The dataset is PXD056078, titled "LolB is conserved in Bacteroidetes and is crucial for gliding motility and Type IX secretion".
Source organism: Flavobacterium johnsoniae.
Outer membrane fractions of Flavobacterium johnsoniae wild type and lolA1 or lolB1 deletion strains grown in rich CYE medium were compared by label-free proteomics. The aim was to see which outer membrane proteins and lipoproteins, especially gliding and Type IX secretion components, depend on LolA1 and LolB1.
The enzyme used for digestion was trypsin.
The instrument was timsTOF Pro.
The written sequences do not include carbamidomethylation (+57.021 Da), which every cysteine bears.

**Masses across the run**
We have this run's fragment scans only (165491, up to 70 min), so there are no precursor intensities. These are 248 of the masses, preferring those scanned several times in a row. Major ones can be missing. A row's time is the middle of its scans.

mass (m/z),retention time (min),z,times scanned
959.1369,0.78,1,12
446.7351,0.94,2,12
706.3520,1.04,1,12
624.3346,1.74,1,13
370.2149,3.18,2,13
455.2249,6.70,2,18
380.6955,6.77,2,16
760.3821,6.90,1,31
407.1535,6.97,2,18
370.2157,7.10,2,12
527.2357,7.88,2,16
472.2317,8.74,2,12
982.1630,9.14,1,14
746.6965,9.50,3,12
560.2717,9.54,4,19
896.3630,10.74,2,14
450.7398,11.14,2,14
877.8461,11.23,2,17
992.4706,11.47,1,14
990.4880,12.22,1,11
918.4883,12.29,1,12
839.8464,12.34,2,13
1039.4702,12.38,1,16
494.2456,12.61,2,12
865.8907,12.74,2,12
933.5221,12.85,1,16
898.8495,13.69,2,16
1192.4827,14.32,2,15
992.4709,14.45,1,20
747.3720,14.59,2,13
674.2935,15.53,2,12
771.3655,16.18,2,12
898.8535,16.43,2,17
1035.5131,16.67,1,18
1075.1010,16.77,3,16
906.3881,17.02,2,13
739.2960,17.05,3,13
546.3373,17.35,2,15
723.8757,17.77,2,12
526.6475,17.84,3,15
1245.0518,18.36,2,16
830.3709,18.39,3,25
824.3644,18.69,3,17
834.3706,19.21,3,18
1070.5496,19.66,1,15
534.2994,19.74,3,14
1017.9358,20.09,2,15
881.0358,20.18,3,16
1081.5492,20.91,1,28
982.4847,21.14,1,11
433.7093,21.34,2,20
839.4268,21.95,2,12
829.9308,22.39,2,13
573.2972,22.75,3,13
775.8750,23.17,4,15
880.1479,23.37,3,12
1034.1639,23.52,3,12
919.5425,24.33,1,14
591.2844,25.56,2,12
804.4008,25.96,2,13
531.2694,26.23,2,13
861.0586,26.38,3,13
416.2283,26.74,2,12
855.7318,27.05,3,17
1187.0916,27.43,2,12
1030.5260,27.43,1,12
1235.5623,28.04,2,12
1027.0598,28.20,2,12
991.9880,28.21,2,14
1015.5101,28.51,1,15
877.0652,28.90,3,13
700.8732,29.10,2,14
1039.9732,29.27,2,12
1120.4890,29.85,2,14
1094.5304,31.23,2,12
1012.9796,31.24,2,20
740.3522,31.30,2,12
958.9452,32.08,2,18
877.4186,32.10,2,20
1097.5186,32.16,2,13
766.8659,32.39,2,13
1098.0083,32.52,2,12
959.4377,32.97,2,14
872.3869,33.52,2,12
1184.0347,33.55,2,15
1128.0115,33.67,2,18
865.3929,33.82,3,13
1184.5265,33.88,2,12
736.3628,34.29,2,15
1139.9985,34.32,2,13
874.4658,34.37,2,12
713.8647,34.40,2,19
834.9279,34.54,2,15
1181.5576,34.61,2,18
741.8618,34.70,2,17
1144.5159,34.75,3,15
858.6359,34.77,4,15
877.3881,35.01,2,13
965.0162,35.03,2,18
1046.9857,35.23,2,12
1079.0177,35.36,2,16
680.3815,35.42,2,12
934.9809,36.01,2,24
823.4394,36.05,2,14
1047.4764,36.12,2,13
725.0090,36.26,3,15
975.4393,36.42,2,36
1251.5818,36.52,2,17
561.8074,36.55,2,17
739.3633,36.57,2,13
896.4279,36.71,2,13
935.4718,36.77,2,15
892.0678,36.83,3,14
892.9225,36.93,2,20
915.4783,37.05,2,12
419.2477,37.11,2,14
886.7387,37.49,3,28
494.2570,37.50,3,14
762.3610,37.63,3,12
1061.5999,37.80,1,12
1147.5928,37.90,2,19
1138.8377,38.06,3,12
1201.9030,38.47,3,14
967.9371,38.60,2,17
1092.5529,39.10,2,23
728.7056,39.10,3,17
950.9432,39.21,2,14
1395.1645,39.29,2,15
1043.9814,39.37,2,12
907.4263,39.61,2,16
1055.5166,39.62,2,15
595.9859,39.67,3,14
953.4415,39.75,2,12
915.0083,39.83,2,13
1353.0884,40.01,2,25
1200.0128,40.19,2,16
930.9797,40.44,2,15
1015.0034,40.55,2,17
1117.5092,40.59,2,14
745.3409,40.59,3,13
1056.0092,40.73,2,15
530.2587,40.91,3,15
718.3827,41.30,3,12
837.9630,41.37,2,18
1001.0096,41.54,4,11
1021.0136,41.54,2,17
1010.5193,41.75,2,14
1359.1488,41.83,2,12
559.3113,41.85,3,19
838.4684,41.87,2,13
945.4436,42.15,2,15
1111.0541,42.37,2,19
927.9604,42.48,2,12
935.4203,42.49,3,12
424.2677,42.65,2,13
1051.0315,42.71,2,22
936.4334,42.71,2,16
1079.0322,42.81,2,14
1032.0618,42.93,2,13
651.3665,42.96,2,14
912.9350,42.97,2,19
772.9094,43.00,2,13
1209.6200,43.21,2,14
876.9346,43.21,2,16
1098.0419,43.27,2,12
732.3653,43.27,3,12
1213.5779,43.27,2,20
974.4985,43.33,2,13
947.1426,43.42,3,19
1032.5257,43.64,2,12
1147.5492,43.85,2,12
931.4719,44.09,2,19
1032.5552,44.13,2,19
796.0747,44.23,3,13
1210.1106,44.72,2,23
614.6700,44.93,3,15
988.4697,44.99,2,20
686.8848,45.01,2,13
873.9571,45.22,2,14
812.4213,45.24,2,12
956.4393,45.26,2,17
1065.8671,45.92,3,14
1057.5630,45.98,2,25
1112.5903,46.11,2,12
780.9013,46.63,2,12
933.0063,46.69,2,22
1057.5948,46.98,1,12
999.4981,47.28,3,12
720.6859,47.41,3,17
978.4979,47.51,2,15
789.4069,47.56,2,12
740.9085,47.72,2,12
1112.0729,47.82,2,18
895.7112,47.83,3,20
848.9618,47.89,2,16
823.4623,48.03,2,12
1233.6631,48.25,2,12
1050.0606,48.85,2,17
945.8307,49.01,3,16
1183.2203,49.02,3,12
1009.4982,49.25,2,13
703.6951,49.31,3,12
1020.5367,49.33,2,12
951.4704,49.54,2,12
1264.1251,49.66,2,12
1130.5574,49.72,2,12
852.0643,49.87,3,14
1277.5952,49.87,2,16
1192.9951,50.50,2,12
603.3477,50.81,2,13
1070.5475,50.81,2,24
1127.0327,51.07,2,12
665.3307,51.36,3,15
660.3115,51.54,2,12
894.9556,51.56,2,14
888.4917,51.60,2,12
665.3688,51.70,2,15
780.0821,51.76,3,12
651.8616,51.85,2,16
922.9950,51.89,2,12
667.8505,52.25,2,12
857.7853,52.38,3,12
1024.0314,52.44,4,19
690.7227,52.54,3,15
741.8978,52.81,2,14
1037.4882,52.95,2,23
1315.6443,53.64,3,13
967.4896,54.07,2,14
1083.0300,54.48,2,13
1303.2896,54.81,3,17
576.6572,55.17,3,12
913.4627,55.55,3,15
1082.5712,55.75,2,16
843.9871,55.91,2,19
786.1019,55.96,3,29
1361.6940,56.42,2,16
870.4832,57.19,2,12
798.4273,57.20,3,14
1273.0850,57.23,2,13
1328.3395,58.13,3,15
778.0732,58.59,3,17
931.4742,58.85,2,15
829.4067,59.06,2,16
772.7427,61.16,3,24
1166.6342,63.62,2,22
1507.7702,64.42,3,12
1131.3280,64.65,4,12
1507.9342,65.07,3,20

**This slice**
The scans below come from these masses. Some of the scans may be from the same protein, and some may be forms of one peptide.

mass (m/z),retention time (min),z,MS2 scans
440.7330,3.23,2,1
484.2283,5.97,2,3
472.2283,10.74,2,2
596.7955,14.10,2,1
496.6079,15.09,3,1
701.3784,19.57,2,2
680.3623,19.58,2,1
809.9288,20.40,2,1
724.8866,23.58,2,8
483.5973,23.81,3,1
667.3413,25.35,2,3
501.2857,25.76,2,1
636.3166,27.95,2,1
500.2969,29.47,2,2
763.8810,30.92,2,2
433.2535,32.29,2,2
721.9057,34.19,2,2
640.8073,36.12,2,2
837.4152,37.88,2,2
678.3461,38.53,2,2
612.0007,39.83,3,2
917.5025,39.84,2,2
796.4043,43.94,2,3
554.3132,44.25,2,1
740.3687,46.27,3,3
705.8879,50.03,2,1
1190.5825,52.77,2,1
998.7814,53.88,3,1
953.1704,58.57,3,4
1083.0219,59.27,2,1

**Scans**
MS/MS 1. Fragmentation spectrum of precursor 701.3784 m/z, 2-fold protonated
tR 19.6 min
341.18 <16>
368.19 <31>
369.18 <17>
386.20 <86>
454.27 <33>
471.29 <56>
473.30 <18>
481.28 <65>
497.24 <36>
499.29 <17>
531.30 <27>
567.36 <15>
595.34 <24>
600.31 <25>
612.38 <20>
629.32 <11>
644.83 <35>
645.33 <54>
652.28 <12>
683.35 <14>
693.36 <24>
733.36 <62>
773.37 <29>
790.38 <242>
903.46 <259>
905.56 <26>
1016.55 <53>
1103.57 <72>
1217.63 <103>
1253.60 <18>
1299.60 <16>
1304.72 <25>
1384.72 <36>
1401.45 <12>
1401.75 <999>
Potential peptides:
* IANSLLGSDNNKR: 0.99
From: Mis12-Mtw1 protein family (SAMN05444388_103101, A0A1M5KJC9)
Peak annotations: 1401.75 -> precursor+; 903.46 -> y8+; 790.38 -> y7+; 1217.63 -> y11+; 386.20 -> b4+; 1103.57 -> y10+; 481.28 -> b5-H2O+; 733.36 -> y6+; 471.29 -> a5+; 645.33 -> y12++ M+1; 1016.55 -> y9+; 644.83 -> y12++; 368.19 -> b4-H2O+; 773.37 -> y7-NH3+; 531.30 -> y4+; 600.31 -> y11-H2O++; 595.34 -> b6-NH3+; 612.38 -> b6+; 369.18 -> b4-NH3+; 499.29 -> b5+

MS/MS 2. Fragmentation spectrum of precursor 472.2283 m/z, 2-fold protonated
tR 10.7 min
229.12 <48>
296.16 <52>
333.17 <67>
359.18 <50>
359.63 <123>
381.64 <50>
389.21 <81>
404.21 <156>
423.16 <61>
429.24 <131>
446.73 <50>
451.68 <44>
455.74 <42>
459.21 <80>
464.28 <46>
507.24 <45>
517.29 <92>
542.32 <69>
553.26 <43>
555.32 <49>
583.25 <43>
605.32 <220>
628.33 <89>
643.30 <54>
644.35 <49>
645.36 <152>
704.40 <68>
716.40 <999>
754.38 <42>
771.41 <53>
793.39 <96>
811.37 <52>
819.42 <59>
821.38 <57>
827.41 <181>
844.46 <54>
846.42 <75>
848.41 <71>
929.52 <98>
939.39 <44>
Potential peptides:
* DGDNLKPAN: 0.90
From: Drug resistance transporter, EmrB/QacA subfamily (SAMN05444388_102365, A0A1M5J2Y9)
Peak annotations: 429.24 -> y4+; 793.39 -> b8-H2O+; 542.32 -> y5+; 643.30 -> b6+; 771.41 -> y7+; 754.38 -> y7-NH3+

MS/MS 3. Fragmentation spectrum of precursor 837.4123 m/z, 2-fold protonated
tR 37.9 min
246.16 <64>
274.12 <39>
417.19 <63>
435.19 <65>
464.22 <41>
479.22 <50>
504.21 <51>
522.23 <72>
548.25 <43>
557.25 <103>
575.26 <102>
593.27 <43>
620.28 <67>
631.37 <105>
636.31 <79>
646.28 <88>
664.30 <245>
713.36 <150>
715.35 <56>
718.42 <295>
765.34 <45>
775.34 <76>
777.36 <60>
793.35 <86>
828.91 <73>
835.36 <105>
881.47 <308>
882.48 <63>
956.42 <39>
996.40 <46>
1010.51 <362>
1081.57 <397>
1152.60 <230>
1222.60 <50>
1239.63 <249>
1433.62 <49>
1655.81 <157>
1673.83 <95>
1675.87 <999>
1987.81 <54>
Potential peptides:
* FTWSAAEYSTNVAVK: 0.99
From: Hypothetical lipoprotein (Fjoh_1407, A5FK33)
Peak annotations: 1081.57 -> y10+; 1010.51 -> y9+; 881.47 -> y8+; 718.42 -> y7+; 1239.63 -> y12+; 664.30 -> b6+; 1152.60 -> y11+; 713.36 -> y13++; 631.37 -> y6+; 575.26 -> b5-H2O+; 793.35 -> b7+; 636.31 -> a6+; 775.34 -> b7-H2O+; 828.91 -> precursor-NH3++; 522.23 -> b4+; 435.19 -> b3+; 417.19 -> b3-H2O+; 1222.60 -> y12-NH3+; 593.27 -> b5+; 274.12 -> internal WS; 956.42 -> b8+

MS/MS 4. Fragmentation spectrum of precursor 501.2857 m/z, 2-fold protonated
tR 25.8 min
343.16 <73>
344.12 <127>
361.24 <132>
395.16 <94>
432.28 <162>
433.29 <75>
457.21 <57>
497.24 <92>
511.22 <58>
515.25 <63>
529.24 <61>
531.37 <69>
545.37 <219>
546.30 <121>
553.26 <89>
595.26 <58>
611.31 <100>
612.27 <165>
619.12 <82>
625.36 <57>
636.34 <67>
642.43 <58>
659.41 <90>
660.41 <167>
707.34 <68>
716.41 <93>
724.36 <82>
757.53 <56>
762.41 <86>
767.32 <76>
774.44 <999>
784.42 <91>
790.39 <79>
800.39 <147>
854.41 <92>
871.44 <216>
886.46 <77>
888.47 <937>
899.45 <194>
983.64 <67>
Potential peptides:
* LNDNIATLK: 0.99
From: DUF4421 domain-containing protein (SAMN05444388_108129, A0A1M5RFH8)
Peak annotations: 774.44 -> y7+; 888.47 -> y8+; 545.37 -> y5+; 871.44 -> y8-NH3+; 432.28 -> y4+; 361.24 -> y3+; 659.41 -> y6+; 553.26 -> b5-NH3+; 724.36 -> b7-H2O+; 343.16 -> b3+; 457.21 -> b4+

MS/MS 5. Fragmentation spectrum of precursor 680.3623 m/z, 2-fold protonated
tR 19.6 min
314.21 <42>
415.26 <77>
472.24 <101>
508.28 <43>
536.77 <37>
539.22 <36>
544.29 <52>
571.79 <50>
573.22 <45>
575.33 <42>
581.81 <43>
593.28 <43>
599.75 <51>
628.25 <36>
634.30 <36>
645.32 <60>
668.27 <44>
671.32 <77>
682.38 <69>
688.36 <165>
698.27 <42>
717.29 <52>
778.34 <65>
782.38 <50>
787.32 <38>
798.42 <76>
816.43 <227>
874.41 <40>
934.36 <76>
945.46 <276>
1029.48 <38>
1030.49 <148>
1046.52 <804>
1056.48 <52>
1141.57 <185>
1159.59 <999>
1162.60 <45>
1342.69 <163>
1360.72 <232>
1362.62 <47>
Potential peptides:
* TVITEQNNEAIK: 0.99
From: Drug resistance transporter, EmrB/QacA subfamily (SAMN05444388_102365, A0A1M5J2Y9)
Peak annotations: 1159.59 -> y10+; 1046.52 -> y9+; 945.46 -> y8+; 816.43 -> y7+; 1141.57 -> y10-H2O+; 688.36 -> y6+; 472.24 -> internal ITEQ; 415.26 -> b4+; 671.32 -> y6-NH3+; 798.42 -> y7-H2O+; 571.79 -> y10-NH3++; 314.21 -> b3+; 1029.48 -> b9+

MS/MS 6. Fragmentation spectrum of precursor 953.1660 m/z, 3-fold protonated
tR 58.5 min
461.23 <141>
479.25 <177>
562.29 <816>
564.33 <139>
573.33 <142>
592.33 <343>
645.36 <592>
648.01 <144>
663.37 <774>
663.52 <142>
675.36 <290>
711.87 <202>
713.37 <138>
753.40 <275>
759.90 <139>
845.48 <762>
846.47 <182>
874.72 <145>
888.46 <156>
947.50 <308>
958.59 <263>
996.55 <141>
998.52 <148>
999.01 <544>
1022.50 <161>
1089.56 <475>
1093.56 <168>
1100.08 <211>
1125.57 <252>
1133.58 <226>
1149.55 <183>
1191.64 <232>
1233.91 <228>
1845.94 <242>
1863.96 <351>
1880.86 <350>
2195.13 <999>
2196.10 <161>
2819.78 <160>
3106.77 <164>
Potential peptides:
* LTYTLAPYAAGAGATVYNTIGIIGDATAK: 0.90
From: Hypothetical lipoprotein (Fjoh_1407, A5FK33)
Peak annotations: 2195.13 -> y23+; 562.29 -> y6+; 663.37 -> b6+; 845.48 -> y9+; 645.36 -> b6-H2O+; 1089.56 -> y23-NH3++; 1863.96 -> y20+; 592.33 -> b5+; 947.50 -> precursor-NH3+++; 675.36 -> y7+; 1845.94 -> y20-H2O+; 1133.58 -> y24++; 479.25 -> b4+; 888.46 -> y19-NH3++; 461.23 -> b4-H2O+; 759.90 -> y15-H2O++

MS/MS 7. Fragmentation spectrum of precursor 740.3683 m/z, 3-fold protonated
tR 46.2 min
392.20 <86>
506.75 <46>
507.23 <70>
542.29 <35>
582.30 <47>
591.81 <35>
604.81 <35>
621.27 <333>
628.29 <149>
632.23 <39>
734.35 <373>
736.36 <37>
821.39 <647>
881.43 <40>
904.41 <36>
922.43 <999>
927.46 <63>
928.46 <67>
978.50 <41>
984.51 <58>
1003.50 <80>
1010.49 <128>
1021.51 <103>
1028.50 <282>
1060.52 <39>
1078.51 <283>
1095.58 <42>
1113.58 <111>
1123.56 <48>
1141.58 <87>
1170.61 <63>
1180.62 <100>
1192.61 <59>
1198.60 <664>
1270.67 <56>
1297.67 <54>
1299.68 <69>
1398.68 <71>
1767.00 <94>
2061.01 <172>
Potential peptides:
* SAFNAHIWTLGVTSLNDGGMK: 0.99
From: Hypothetical lipoprotein (Fjoh_1407, A5FK33)
Peak annotations: 922.43 -> y9+; 1198.60 -> b11+; 821.39 -> y8+; 734.35 -> y7+; 621.27 -> y6+; 1078.51 -> y11+; 1028.50 -> b9+; 2061.01 -> y19+; 628.29 -> b6+; 1010.49 -> b9-H2O+; 1113.58 -> a10+; 1021.51 -> y10+; 1141.58 -> b10+; 392.20 -> y4+; 1003.50 -> y10-H2O+; 928.46 -> b8+ M+1; 927.46 -> b8+; 1170.61 -> a11+; 1297.67 -> b12+; 1123.56 -> b10-H2O+; 1060.52 -> y11-H2O+; 904.41 -> y9-H2O+

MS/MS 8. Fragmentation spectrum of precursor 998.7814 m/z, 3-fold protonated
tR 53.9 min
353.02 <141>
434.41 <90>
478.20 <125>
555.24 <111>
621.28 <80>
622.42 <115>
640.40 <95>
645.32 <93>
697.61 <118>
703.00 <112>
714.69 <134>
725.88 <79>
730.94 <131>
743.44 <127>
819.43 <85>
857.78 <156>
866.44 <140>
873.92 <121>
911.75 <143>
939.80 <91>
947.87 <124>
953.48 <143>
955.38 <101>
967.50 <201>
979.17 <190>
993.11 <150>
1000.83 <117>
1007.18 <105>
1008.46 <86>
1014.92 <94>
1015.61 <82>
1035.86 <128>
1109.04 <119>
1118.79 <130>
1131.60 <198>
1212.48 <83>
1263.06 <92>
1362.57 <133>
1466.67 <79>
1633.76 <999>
Potential peptides:
* ATEGDQDPASFEIPADGYYTFVMDVQK: 0.60
* other: 0.40
From: Hypothetical lipoprotein (Fjoh_1407, A5FK33), if the peptide is right
Peak annotations: 1633.76 -> y14+; 967.50 -> y8+; 993.11 -> precursor-NH3+++; 866.44 -> y7+; 873.92 -> y15++; 955.38 -> b10-NH3+

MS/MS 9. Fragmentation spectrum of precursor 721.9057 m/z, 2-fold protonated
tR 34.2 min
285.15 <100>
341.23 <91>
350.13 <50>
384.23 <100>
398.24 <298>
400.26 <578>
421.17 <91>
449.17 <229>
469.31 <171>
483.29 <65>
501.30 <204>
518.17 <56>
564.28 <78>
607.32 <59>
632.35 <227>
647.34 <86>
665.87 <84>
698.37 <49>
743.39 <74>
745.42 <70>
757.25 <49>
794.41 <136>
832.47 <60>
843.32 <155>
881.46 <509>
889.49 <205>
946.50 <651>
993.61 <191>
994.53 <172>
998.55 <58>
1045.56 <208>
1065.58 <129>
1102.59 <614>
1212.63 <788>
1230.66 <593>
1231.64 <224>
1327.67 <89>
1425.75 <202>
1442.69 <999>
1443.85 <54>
Potential peptides:
* IVQGVGGSLMTPVGK: 0.99
From: Drug resistance transporter, EmrB/QacA subfamily (SAMN05444388_102365, A0A1M5J2Y9)
Peak annotations: 1212.63 -> y13-H2O+; 946.50 -> y10+; 1102.59 -> y12+; 1230.66 -> y13+; 400.26 -> y4+; 398.24 -> b4+; 632.35 -> y6+; 1045.56 -> y11+; 889.49 -> y9+; 501.30 -> y5+; 745.42 -> y7+; 483.29 -> y5-H2O+; 832.47 -> y8+; 607.32 -> y13-NH3++; 698.37 -> b8+

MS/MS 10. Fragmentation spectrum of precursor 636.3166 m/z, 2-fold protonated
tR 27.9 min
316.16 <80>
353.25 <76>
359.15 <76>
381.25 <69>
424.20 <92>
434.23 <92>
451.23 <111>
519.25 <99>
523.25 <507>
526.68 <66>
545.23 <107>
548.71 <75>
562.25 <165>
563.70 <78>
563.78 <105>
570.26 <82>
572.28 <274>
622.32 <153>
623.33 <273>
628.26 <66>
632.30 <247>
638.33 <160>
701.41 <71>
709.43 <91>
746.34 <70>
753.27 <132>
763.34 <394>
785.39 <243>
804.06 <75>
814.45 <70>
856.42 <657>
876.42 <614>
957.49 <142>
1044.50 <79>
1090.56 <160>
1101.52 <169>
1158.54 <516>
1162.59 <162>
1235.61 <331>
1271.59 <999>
Potential peptides:
* IGGSTAYVFNDK: 0.99
From: DUF4421 domain-containing protein (SAMN05444388_108129, A0A1M5RFH8)
Peak annotations: 856.42 -> y7+; 1158.54 -> y11+; 523.25 -> y4+; 632.30 -> b7-H2O+; 785.39 -> y6+; 1101.52 -> y10+; 622.32 -> y5+; 1044.50 -> y9+

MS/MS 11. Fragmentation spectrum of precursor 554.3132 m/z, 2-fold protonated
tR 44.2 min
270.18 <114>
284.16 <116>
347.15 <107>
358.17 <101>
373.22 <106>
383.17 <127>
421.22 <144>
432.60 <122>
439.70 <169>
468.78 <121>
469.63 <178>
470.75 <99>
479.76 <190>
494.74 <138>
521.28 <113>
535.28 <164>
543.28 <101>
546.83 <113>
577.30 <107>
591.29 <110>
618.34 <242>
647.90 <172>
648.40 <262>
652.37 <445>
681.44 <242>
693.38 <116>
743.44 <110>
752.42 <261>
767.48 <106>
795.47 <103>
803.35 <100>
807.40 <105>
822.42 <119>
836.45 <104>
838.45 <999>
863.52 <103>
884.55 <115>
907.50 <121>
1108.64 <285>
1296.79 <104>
Potential peptides:
* GVIWIGTFSK: 0.60
* other: 0.40
From: histidine kinase (BKM63_21500, A0A1J7CEI9), if the peptide is right
Peak annotations: 838.45 -> y7+; 652.37 -> y6+; 270.18 -> b3+; 521.28 -> y5-H2O+

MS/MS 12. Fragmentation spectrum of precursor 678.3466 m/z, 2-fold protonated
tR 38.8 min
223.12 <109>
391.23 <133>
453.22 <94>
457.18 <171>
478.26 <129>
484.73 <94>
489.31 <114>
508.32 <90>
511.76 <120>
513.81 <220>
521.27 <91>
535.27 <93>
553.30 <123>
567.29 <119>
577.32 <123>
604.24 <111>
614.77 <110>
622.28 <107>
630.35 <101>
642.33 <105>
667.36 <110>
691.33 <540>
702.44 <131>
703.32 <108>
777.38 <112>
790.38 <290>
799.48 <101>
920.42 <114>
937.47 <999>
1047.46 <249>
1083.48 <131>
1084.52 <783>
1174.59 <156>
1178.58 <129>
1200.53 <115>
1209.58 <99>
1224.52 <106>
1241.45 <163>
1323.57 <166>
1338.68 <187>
Potential peptides:
* TGIFFVEQSAEK: 0.90
From: Glycosyltransferase involved in cell wall bisynthesis (SAMN05444388_101910, A0A1M5HLJ0)
Peak annotations: 937.47 -> y8+; 1084.52 -> y9+; 691.33 -> y6+; 790.38 -> y7+; 920.42 -> y8-NH3+; 1209.58 -> b11+

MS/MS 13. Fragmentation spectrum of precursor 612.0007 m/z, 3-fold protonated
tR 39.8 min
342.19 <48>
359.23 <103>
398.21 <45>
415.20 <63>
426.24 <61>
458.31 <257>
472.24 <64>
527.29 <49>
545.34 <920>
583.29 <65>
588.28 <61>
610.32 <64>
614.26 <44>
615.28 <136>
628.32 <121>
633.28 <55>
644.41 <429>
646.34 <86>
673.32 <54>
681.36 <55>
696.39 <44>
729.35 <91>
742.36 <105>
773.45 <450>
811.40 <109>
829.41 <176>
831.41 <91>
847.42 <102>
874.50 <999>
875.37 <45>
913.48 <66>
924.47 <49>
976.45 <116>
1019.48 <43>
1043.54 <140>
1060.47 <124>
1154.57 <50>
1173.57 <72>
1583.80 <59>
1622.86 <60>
Potential peptides:
* TLQTTTNSITEVSVLAR: 0.99
From: Hypothetical lipoprotein (Fjoh_1407, A5FK33)
Peak annotations: 874.50 -> y8+; 545.34 -> y5+; 773.45 -> y7+; 644.41 -> y6+; 458.31 -> y4+; 829.41 -> b8-H2O+; 1043.54 -> b10-H2O+; 628.32 -> b6-H2O+; 742.36 -> b7-H2O+; 359.23 -> y3+; 847.42 -> b8+; 646.34 -> b6+; 1173.57 -> b11-NH3+; 426.24 -> b4-H2O+

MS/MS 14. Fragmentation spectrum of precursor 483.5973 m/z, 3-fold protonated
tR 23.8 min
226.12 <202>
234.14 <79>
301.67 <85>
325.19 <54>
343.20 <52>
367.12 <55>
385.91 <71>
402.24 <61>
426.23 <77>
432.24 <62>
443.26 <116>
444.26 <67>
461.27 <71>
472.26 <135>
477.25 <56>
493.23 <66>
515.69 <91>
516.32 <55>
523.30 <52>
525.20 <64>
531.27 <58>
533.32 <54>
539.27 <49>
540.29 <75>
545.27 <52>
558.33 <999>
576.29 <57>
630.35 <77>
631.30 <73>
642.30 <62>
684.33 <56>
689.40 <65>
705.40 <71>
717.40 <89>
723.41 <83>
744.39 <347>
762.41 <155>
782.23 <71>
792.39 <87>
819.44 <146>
Potential peptides:
* IKSDVSGGFPQVSK: 0.90
From: Hypothetical lipoprotein (Fjoh_1407, A5FK33)
Peak annotations: 558.33 -> y5+; 744.39 -> b8+; 226.12 -> internal PQ; 762.41 -> y7+; 819.44 -> y8+; 472.26 -> internal FPQV; 443.26 -> y4-H2O+; 234.14 -> y2+; 426.23 -> b4-H2O+; 630.35 -> b6+; 705.40 -> y6+; 461.27 -> y4+

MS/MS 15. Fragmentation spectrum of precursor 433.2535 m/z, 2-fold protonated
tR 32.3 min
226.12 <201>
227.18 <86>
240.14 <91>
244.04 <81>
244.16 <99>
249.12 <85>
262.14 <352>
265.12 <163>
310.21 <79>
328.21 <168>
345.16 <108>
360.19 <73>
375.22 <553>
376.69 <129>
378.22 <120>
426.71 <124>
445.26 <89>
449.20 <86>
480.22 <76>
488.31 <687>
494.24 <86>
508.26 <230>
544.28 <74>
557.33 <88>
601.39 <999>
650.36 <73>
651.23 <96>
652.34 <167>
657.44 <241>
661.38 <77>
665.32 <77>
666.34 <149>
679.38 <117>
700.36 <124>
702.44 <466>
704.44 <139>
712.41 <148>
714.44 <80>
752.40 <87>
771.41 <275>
Potential peptides:
* YTLLIDK: 0.98
From: Hypothetical lipoprotein (Fjoh_1407, A5FK33)
Peak annotations: 601.39 -> y5+; 488.31 -> y4+; 375.22 -> y3+; 702.44 -> y6+; 262.14 -> y2+; 265.12 -> b2+; 227.18 -> internal LL

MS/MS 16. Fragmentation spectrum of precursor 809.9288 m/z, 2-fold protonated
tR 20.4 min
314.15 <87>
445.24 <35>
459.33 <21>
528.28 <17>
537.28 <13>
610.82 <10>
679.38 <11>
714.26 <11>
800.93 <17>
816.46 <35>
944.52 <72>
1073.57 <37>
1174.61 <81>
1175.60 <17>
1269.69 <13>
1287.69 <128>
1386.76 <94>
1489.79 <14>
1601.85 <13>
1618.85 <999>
Potential peptides:
* MTVITEQNNEAIKK: 0.99
From: Drug resistance transporter, EmrB/QacA subfamily (SAMN05444388_102365, A0A1M5J2Y9)
Peak annotations: 1618.85 -> precursor+; 1287.69 -> y11+; 1386.76 -> y12+; 314.15 -> b3-H2O+; 1174.61 -> y10+; 944.52 -> y8+; 1073.57 -> y9+; 816.46 -> y7+; 445.24 -> b4+; 459.33 -> y4+; 800.93 -> precursor-H2O++; 528.28 -> b5-H2O+; 1269.69 -> y11-H2O+; 537.28 -> y9++

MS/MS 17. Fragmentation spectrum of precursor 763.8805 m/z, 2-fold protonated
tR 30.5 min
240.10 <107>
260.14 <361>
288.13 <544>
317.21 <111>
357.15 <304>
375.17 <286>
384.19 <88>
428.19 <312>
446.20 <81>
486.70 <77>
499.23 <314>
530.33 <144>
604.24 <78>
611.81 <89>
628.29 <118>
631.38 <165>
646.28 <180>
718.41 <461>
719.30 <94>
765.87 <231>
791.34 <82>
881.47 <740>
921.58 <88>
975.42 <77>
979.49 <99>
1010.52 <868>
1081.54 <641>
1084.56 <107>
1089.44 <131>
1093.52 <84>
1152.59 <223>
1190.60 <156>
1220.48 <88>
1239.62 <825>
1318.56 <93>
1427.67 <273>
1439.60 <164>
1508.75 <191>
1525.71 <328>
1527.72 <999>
Against scan 3, this peptide measures about 147.06 Da lighter. Shared peaks include that scan's y6+, y7+, y8+, y9+, y11+ and y12+. Moved by the same mass: scan 3's b3+ to 288.13 (b2+ here), b4+ to 375.17 (b3+ here), b5+ to 446.20 (b4+ here), b7+ to 646.28 (b6+ here).
Potential peptides:
* TWSAAEYSTNVAVK: 0.99
From: Hypothetical lipoprotein (Fjoh_1407, A5FK33)
Peak annotations: 1010.52 -> y9+; 1239.62 -> y12+; 881.47 -> y8+; 1081.54 -> y10+; 288.13 -> b2+; 718.41 -> y7+; 260.14 -> a2+; 499.23 -> b5-H2O+; 428.19 -> b4-H2O+; 357.15 -> b3-H2O+; 375.17 -> b3+; 1152.59 -> y11+; 646.28 -> b6+; 631.38 -> y6+; 530.33 -> y5+; 611.81 -> y12-NH3++; 791.34 -> b7-H2O+; 446.20 -> b4+

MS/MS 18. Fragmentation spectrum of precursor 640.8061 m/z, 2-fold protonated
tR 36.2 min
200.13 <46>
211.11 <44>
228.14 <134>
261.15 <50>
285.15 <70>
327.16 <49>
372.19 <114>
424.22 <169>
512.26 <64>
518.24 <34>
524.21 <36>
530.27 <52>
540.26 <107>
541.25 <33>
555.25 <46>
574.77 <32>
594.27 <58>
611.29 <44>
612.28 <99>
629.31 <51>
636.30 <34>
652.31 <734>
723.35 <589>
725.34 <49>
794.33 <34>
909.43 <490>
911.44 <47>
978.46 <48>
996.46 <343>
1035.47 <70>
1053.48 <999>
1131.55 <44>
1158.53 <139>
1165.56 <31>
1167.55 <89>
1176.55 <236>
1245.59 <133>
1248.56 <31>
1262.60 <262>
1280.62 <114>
Potential peptides:
* NLGSWAPMYGGK: 0.99
From: Hypothetical lipoprotein (Fjoh_1407, A5FK33)
Peak annotations: 1053.48 -> y10+; 652.31 -> y6+; 723.35 -> y7+; 909.43 -> y8+; 996.46 -> y9+; 424.22 -> y4+; 228.14 -> b2+; 372.19 -> b4+; 540.26 -> b5-H2O+; 612.28 -> b6-NH3+; 1035.47 -> y10-H2O+; 285.15 -> b3+; 629.31 -> b6+; 261.15 -> y3+; 978.46 -> y9-H2O+; 555.25 -> y5+; 611.29 -> b6-H2O+; 518.24 -> y10-H2O++; 541.25 -> b5-NH3+

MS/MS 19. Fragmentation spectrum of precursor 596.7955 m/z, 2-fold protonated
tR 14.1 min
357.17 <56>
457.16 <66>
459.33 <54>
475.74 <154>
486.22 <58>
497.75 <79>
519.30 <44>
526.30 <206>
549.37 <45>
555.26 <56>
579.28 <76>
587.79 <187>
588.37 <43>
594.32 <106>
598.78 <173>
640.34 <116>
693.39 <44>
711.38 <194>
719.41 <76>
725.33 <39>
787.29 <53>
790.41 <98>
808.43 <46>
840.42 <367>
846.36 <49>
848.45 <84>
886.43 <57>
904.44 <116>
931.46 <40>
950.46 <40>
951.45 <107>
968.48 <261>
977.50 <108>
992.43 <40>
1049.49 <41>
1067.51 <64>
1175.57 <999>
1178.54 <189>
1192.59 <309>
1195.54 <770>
Potential peptides:
* QSEEMEALKK: 0.90
From: Mis12-Mtw1 protein family (SAMN05444388_103101, A0A1M5KJC9)
Peak annotations: 1192.59 -> precursor+; 587.79 -> precursor-H2O++; 977.50 -> y8+; 848.45 -> y7+; 719.41 -> y6+; 457.16 -> b4-NH3+; 459.33 -> y4+; 787.29 -> b7-H2O+; 588.37 -> y5+

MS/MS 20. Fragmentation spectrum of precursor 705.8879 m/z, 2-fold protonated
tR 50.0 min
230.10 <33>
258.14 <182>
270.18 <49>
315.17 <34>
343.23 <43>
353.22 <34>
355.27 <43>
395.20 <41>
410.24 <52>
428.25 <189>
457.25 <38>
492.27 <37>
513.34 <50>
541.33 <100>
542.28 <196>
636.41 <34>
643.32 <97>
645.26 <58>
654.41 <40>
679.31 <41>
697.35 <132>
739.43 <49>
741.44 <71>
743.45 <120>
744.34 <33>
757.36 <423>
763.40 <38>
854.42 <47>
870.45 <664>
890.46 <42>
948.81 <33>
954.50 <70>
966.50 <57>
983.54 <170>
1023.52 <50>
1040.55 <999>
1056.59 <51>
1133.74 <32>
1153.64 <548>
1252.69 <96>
Potential peptides:
* SAVIGILNTFGYR: 0.99
From: Drug resistance transporter, EmrB/QacA subfamily (SAMN05444388_102365, A0A1M5J2Y9)
Peak annotations: 1040.55 -> y9+; 870.45 -> y7+; 1153.64 -> y10+; 757.36 -> y6+; 542.28 -> y4+; 428.25 -> b5+; 258.14 -> b3+; 983.54 -> y8+; 541.33 -> b6+; 643.32 -> y5+; 1252.69 -> y11+; 966.50 -> y8-NH3+; 410.24 -> b5-H2O+; 513.34 -> a6+; 1023.52 -> y9-NH3+; 270.18 -> internal VIG; 395.20 -> y3+; 654.41 -> b7+; 492.27 -> y8++; 636.41 -> b7-H2O+; 353.22 -> b4-H2O+

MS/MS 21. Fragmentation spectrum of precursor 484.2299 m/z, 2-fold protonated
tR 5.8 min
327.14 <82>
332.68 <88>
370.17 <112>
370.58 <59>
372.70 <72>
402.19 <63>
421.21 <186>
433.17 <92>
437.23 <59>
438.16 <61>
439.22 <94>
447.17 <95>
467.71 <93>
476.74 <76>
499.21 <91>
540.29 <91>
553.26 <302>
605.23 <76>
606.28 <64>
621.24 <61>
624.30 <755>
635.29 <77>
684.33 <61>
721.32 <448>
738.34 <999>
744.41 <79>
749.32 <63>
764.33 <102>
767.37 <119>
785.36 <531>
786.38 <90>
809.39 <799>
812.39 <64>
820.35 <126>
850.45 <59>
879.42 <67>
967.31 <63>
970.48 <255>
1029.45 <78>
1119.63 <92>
Potential peptides:
* SAANANEYK: 0.99
From: Hypothetical lipoprotein (Fjoh_1407, A5FK33)
Peak annotations: 738.34 -> y6+; 624.30 -> y5+; 553.26 -> y4+; 421.21 -> y3-H2O+; 439.22 -> y3+

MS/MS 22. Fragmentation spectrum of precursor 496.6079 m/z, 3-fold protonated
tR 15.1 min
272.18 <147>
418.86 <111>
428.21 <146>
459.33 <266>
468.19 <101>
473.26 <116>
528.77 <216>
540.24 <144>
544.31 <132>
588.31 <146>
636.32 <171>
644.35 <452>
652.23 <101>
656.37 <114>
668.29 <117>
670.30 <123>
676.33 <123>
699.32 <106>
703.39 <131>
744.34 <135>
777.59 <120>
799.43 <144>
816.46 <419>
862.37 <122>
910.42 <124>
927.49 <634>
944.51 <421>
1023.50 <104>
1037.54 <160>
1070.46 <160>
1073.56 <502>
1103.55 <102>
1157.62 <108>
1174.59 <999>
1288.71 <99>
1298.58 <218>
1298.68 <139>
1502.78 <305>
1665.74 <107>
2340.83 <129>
Relative to scan 5, the neutral mass is about 128.09 Da heavier. Moved by the same mass: that scan's y6+ to 816.46 (y7+ here), y7+ to 944.51 (y8+ here), y8+ to 1073.56 (y9+ here), y9+ to 1174.59 (y10+ here).
Potential peptides:
* TVITEQNNEAIKK: 0.99
From: Drug resistance transporter, EmrB/QacA subfamily (SAMN05444388_102365, A0A1M5J2Y9)
Peak annotations: 1174.59 -> y10+; 927.49 -> y8-NH3+; 1073.56 -> y9+; 644.35 -> y11++; 944.51 -> y8+; 816.46 -> y7+; 459.33 -> y4+; 528.77 -> y9-NH3++; 428.21 -> internal NEAI; 799.43 -> y7-NH3+

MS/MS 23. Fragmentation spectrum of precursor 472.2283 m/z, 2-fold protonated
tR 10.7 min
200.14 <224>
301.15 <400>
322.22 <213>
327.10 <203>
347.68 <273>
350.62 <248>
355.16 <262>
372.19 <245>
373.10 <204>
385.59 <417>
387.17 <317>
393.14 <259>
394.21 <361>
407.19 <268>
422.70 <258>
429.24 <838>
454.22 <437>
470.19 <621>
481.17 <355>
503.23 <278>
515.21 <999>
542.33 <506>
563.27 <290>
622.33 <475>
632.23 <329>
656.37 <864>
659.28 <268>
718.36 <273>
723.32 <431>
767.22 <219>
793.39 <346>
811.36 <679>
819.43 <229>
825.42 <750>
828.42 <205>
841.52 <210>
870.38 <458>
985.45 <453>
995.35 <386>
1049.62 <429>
Potential peptides:
* DGDNLKPAN: 0.99
From: Drug resistance transporter, EmrB/QacA subfamily (SAMN05444388_102365, A0A1M5J2Y9)
Peak annotations: 515.21 -> b5+; 656.37 -> y6+; 429.24 -> y4+; 542.33 -> y5+; 723.32 -> b7-NH3+; 301.15 -> y3+; 793.39 -> b8-H2O+; 828.42 -> y8+

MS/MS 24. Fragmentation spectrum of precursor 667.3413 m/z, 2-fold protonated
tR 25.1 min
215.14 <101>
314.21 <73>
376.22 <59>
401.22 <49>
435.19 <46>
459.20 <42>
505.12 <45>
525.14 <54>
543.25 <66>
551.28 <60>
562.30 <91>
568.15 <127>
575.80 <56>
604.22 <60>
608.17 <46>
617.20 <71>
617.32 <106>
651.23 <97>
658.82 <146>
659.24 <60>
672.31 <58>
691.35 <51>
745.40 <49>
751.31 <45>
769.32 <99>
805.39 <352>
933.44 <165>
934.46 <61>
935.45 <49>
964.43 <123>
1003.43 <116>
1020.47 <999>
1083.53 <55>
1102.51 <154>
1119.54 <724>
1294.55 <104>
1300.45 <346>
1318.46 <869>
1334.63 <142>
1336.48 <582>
Potential peptides:
* TLVSQNEWQTK: 0.99
From: DUF4421 domain-containing protein (SAMN05444388_108129, A0A1M5RFH8)
Peak annotations: 1020.47 -> y8+; 1119.54 -> y9+; 805.39 -> y6+; 933.44 -> y7+; 1102.51 -> y9-NH3+; 658.82 -> precursor-NH3++; 1003.43 -> y8-NH3+; 215.14 -> b2+; 562.30 -> y4+; 314.21 -> b3+; 376.22 -> y3+; 691.35 -> y5+

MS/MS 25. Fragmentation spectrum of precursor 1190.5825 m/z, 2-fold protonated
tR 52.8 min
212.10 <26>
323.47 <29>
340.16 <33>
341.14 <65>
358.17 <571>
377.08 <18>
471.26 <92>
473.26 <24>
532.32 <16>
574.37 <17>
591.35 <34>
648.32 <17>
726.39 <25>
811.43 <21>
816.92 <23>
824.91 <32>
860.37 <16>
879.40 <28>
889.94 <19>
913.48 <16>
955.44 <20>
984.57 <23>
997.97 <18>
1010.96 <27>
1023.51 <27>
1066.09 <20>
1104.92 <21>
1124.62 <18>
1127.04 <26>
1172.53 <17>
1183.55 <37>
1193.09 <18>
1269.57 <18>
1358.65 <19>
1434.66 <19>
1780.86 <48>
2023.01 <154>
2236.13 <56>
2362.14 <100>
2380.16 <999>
Potential peptides:
* SKYVIYFNDLDGSYLMIPNQ: 0.90
From: Hypothetical lipoprotein (Fjoh_1407, A5FK33)
Peak annotations: 2380.16 -> precursor+; 358.17 -> y3+; 2023.01 -> b17+; 471.26 -> y4+; 341.14 -> y3-NH3+; 591.35 -> b5+; 340.16 -> y3-H2O+; 955.44 -> b16++; 889.94 -> b15++; 1358.65 -> b11+

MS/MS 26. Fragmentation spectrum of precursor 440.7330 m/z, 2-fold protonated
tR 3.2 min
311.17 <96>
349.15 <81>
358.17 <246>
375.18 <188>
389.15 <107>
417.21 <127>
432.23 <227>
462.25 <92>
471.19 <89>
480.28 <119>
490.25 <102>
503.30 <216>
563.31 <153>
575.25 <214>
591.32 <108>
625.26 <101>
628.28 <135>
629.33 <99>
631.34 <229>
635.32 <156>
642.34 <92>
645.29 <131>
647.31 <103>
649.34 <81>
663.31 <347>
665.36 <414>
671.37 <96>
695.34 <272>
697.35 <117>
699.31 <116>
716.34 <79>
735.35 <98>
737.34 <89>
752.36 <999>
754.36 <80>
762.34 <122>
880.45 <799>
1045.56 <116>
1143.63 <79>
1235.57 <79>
Potential peptides:
* KGGDFSAAK: 0.80
* other: 0.20
From: Hypothetical lipoprotein (Fjoh_1407, A5FK33), if the peptide is right
Peak annotations: 752.36 -> y8+; 880.45 -> precursor+; 663.31 -> b7+; 695.34 -> y7+; 358.17 -> b4+; 575.25 -> b6-NH3+; 635.32 -> a7+; 645.29 -> b7-H2O+; 716.34 -> b8-H2O+

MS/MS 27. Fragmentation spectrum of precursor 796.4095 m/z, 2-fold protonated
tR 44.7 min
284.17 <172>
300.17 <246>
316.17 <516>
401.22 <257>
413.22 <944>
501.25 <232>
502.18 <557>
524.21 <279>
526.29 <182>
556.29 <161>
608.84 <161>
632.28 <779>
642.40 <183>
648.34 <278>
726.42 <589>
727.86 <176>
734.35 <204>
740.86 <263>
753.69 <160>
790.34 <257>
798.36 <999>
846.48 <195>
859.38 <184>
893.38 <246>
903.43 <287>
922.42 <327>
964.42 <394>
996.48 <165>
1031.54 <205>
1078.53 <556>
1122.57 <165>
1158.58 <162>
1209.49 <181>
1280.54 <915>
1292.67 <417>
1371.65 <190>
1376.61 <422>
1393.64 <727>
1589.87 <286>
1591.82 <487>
Relative to scan 7, the neutral mass is about 627.28 Da lighter. Recurring here: scan 7's y7+, y9+ and y11+. Moved by the same mass: scan 7's b8+ to 300.17 (b2+ here), b9+ to 401.22 (b3+ here).
Potential peptides:
* IWTLGVTSLNDGGMK: 0.75
* other: 0.25
From: Hypothetical lipoprotein (Fjoh_1407, A5FK33), if the peptide is right
Peak annotations: 1078.53 -> y11+; 1591.82 -> precursor+; 1292.67 -> y13+; 922.42 -> y9+; 401.22 -> b3+; 300.17 -> b2+; 734.35 -> y7+

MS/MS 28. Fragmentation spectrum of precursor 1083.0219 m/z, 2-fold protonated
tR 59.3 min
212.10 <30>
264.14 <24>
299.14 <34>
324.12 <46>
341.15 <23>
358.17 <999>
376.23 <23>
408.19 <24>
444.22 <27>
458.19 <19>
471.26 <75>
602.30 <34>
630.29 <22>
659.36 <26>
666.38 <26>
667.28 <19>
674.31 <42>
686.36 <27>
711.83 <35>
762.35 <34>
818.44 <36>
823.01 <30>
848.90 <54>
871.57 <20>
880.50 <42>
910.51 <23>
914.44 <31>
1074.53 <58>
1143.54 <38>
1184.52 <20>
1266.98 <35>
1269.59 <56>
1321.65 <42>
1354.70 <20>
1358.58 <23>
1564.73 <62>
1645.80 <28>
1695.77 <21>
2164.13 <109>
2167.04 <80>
Relative to scan 25, the neutral mass is about 215.12 Da lighter. Shared peaks include scan 25's y3+ and y4+. Shifted by that mass: scan 25's b5+ to 376.23 (b3+ here), b11+ to 1143.54 (b9+ here).
Potential peptides:
* YVIYFNDLDGSYLMIPNQ: 0.90
From: Hypothetical lipoprotein (Fjoh_1407, A5FK33)
Peak annotations: 358.17 -> y3+; 471.26 -> y4+; 1269.59 -> b11-H2O+; 1143.54 -> b9+; 602.30 -> y5+; 212.10 -> internal PN; 686.36 -> b5+; 376.23 -> b3+; 458.19 -> internal NDLD

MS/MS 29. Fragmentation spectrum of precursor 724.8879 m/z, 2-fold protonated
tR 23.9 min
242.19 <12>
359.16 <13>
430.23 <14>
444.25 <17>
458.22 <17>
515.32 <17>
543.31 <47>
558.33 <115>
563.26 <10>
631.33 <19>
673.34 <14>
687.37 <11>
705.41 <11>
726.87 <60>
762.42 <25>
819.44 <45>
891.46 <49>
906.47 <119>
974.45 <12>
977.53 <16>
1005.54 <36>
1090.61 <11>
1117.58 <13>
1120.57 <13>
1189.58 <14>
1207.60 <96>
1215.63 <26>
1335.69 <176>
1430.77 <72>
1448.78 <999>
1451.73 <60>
Same neutral mass as scan 14, at another charge and at about the same time. The peaks in common include that scan's y5+, y7+ and y8+.
Potential peptides:
* IKSDVSGGFPQVSK: 0.99
From: Hypothetical lipoprotein (Fjoh_1407, A5FK33)
Peak annotations: 1448.78 -> precursor+; 1335.69 -> y13+; 906.47 -> y9+; 558.33 -> y5+; 1207.60 -> y12+; 891.46 -> b9+; 543.31 -> b5+; 819.44 -> y8+; 1005.54 -> y10+; 1215.63 -> b12+; 762.42 -> y7+; 444.25 -> b4+; 515.32 -> a5+; 430.23 -> internal KSDV; 1189.58 -> y12-H2O+; 359.16 -> internal DVSG; 1120.57 -> y11+; 242.19 -> b2+; 687.37 -> b7+

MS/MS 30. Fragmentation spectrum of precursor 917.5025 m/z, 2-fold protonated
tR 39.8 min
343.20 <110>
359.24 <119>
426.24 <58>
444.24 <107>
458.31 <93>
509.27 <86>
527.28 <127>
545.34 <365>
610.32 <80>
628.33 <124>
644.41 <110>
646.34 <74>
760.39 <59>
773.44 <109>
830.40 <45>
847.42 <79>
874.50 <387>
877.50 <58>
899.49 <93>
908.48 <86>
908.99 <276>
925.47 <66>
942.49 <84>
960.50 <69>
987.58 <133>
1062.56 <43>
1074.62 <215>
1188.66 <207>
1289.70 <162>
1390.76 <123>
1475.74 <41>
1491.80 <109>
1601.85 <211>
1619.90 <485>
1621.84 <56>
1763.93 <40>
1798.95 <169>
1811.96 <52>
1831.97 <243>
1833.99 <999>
Same neutral mass as scan 13, in a different charge state and at about the same time. Recurring here: scan 13's b6+, b8+, y3+, y4+, y5+, y6+ and y8+.
Potential peptides:
* TLQTTTNSITEVSVLAR: 0.99
From: Hypothetical lipoprotein (Fjoh_1407, A5FK33)
Peak annotations: 1833.99 -> precursor+; 874.50 -> y8+; 545.34 -> y5+; 908.99 -> precursor-NH3++; 1074.62 -> y10+; 1601.85 -> y15-H2O+; 1188.66 -> y11+; 1289.70 -> y12+; 987.58 -> y9+; 527.28 -> b5-H2O+; 628.33 -> b6-H2O+; 1390.76 -> y13+; 359.24 -> y3+; 644.41 -> y6+; 343.20 -> b3+; 1491.80 -> y14+; 444.24 -> b4+; 458.31 -> y4+; 908.48 -> precursor-H2O++; 942.49 -> b9-H2O+; 847.42 -> b8+; 646.34 -> b6+; 960.50 -> b9+; 760.39 -> b7+; 426.24 -> b4-H2O+; 830.40 -> b8-NH3+

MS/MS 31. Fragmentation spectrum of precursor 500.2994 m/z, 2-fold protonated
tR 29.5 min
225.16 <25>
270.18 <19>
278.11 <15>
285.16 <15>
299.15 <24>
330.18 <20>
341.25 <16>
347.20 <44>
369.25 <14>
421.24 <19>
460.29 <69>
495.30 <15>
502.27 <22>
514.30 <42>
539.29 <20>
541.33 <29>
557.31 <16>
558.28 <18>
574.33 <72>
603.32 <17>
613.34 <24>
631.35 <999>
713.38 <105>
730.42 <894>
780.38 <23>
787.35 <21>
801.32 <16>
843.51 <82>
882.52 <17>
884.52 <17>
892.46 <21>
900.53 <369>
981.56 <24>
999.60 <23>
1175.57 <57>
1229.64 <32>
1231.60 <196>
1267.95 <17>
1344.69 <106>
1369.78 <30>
Potential peptides:
* VGIVGNLATR: 0.99
From: Drug resistance transporter, EmrB/QacA subfamily (SAMN05444388_102365, A0A1M5J2Y9)
Peak annotations: 631.35 -> y6+; 730.42 -> y7+; 900.53 -> y9+; 843.51 -> y8+; 574.33 -> y5+; 460.29 -> y4+; 347.20 -> y3+; 613.34 -> y6-H2O+; 330.18 -> y3-NH3+; 270.18 -> b3+; 882.52 -> y9-H2O+; 341.25 -> a4+; 557.31 -> y5-NH3+; 285.16 -> internal GNL; 369.25 -> b4+

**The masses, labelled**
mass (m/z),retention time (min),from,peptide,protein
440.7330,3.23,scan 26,KGGDFSAAK (uncertain),"Hypothetical lipoprotein (A5FK33), if the peptide is right"
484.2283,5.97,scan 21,SAANANEYK,Hypothetical lipoprotein (A5FK33)
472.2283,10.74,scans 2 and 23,DGDNLKPAN,"Drug resistance transporter, EmrB/QacA subfamily (A0A1M5J2Y9)"
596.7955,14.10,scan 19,QSEEMEALKK,Mis12-Mtw1 protein family (A0A1M5KJC9)
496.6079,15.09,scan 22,TVITEQNNEAIKK,"Drug resistance transporter, EmrB/QacA subfamily (A0A1M5J2Y9)"
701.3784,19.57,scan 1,IANSLLGSDNNKR,Mis12-Mtw1 protein family (A0A1M5KJC9)
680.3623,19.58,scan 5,TVITEQNNEAIK,"Drug resistance transporter, EmrB/QacA subfamily (A0A1M5J2Y9)"
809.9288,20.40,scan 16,MTVITEQNNEAIKK,"Drug resistance transporter, EmrB/QacA subfamily (A0A1M5J2Y9)"
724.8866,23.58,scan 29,IKSDVSGGFPQVSK,Hypothetical lipoprotein (A5FK33)
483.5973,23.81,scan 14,IKSDVSGGFPQVSK,Hypothetical lipoprotein (A5FK33)
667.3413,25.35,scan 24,TLVSQNEWQTK,DUF4421 domain-containing protein (A0A1M5RFH8)
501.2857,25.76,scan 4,LNDNIATLK,DUF4421 domain-containing protein (A0A1M5RFH8)
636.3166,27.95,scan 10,IGGSTAYVFNDK,DUF4421 domain-containing protein (A0A1M5RFH8)
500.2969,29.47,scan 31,VGIVGNLATR,"Drug resistance transporter, EmrB/QacA subfamily (A0A1M5J2Y9)"
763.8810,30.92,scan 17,TWSAAEYSTNVAVK,Hypothetical lipoprotein (A5FK33)
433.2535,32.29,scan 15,YTLLIDK,Hypothetical lipoprotein (A5FK33)
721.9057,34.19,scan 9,IVQGVGGSLMTPVGK,"Drug resistance transporter, EmrB/QacA subfamily (A0A1M5J2Y9)"
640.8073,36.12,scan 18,NLGSWAPMYGGK,Hypothetical lipoprotein (A5FK33)
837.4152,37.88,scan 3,FTWSAAEYSTNVAVK,Hypothetical lipoprotein (A5FK33)
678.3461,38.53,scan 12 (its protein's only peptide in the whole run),TGIFFVEQSAEK,Glycosyltransferase involved in cell wall bisynthesis (A0A1M5HLJ0) (rests on one peptide)
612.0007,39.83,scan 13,TLQTTTNSITEVSVLAR,Hypothetical lipoprotein (A5FK33)
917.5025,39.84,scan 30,TLQTTTNSITEVSVLAR,Hypothetical lipoprotein (A5FK33)
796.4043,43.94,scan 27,IWTLGVTSLNDGGMK (uncertain),"Hypothetical lipoprotein (A5FK33), if the peptide is right"
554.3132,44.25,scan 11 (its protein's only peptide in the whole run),GVIWIGTFSK (uncertain),"histidine kinase (A0A1J7CEI9), if the peptide is right (rests on one peptide)"
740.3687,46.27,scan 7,SAFNAHIWTLGVTSLNDGGMK,Hypothetical lipoprotein (A5FK33)
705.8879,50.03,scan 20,SAVIGILNTFGYR,"Drug resistance transporter, EmrB/QacA subfamily (A0A1M5J2Y9)"
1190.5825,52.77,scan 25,SKYVIYFNDLDGSYLMIPNQ,Hypothetical lipoprotein (A5FK33)
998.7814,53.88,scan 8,ATEGDQDPASFEIPADGYYTFVMDVQK (uncertain),"Hypothetical lipoprotein (A5FK33), if the peptide is right"
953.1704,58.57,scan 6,LTYTLAPYAAGAGATVYNTIGIIGDATAK,Hypothetical lipoprotein (A5FK33)
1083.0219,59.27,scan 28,YVIYFNDLDGSYLMIPNQ,Hypothetical lipoprotein (A5FK33)

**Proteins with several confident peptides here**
- Scans 1 and 19: 2 peptides of Mis12-Mtw1 protein family (SAMN05444388_103101, A0A1M5KJC9). These scans cover residues 46-55 and 62-74 of its 96 residues.
- Scans 2, 5, 9, 16, 20, 22, 23 and 31: 7 peptides of Drug resistance transporter, EmrB/QacA subfamily (SAMN05444388_102365, A0A1M5J2Y9). These scans cover residues 1-14, 111-125, 269-278, 319-331 and 460-468 of its 468 residues.
- Scans 3, 6, 7, 13, 14, 15, 17, 18, 21, 25, 28, 29 and 30: 11 peptides of Hypothetical lipoprotein (Fjoh_1407, A5FK33). These scans cover residues 61-82, 92-108, 131-144, 188-196, 211-222, 257-285, 296-316 and 347-366 of its 366 residues. Scans 8, 26 and 27 may belong here too.
- Scans 4, 10 and 24: 3 peptides of DUF4421 domain-containing protein (SAMN05444388_108129, A0A1M5RFH8). These scans cover residues 146-157, 162-172 and 278-286 of its 312 residues.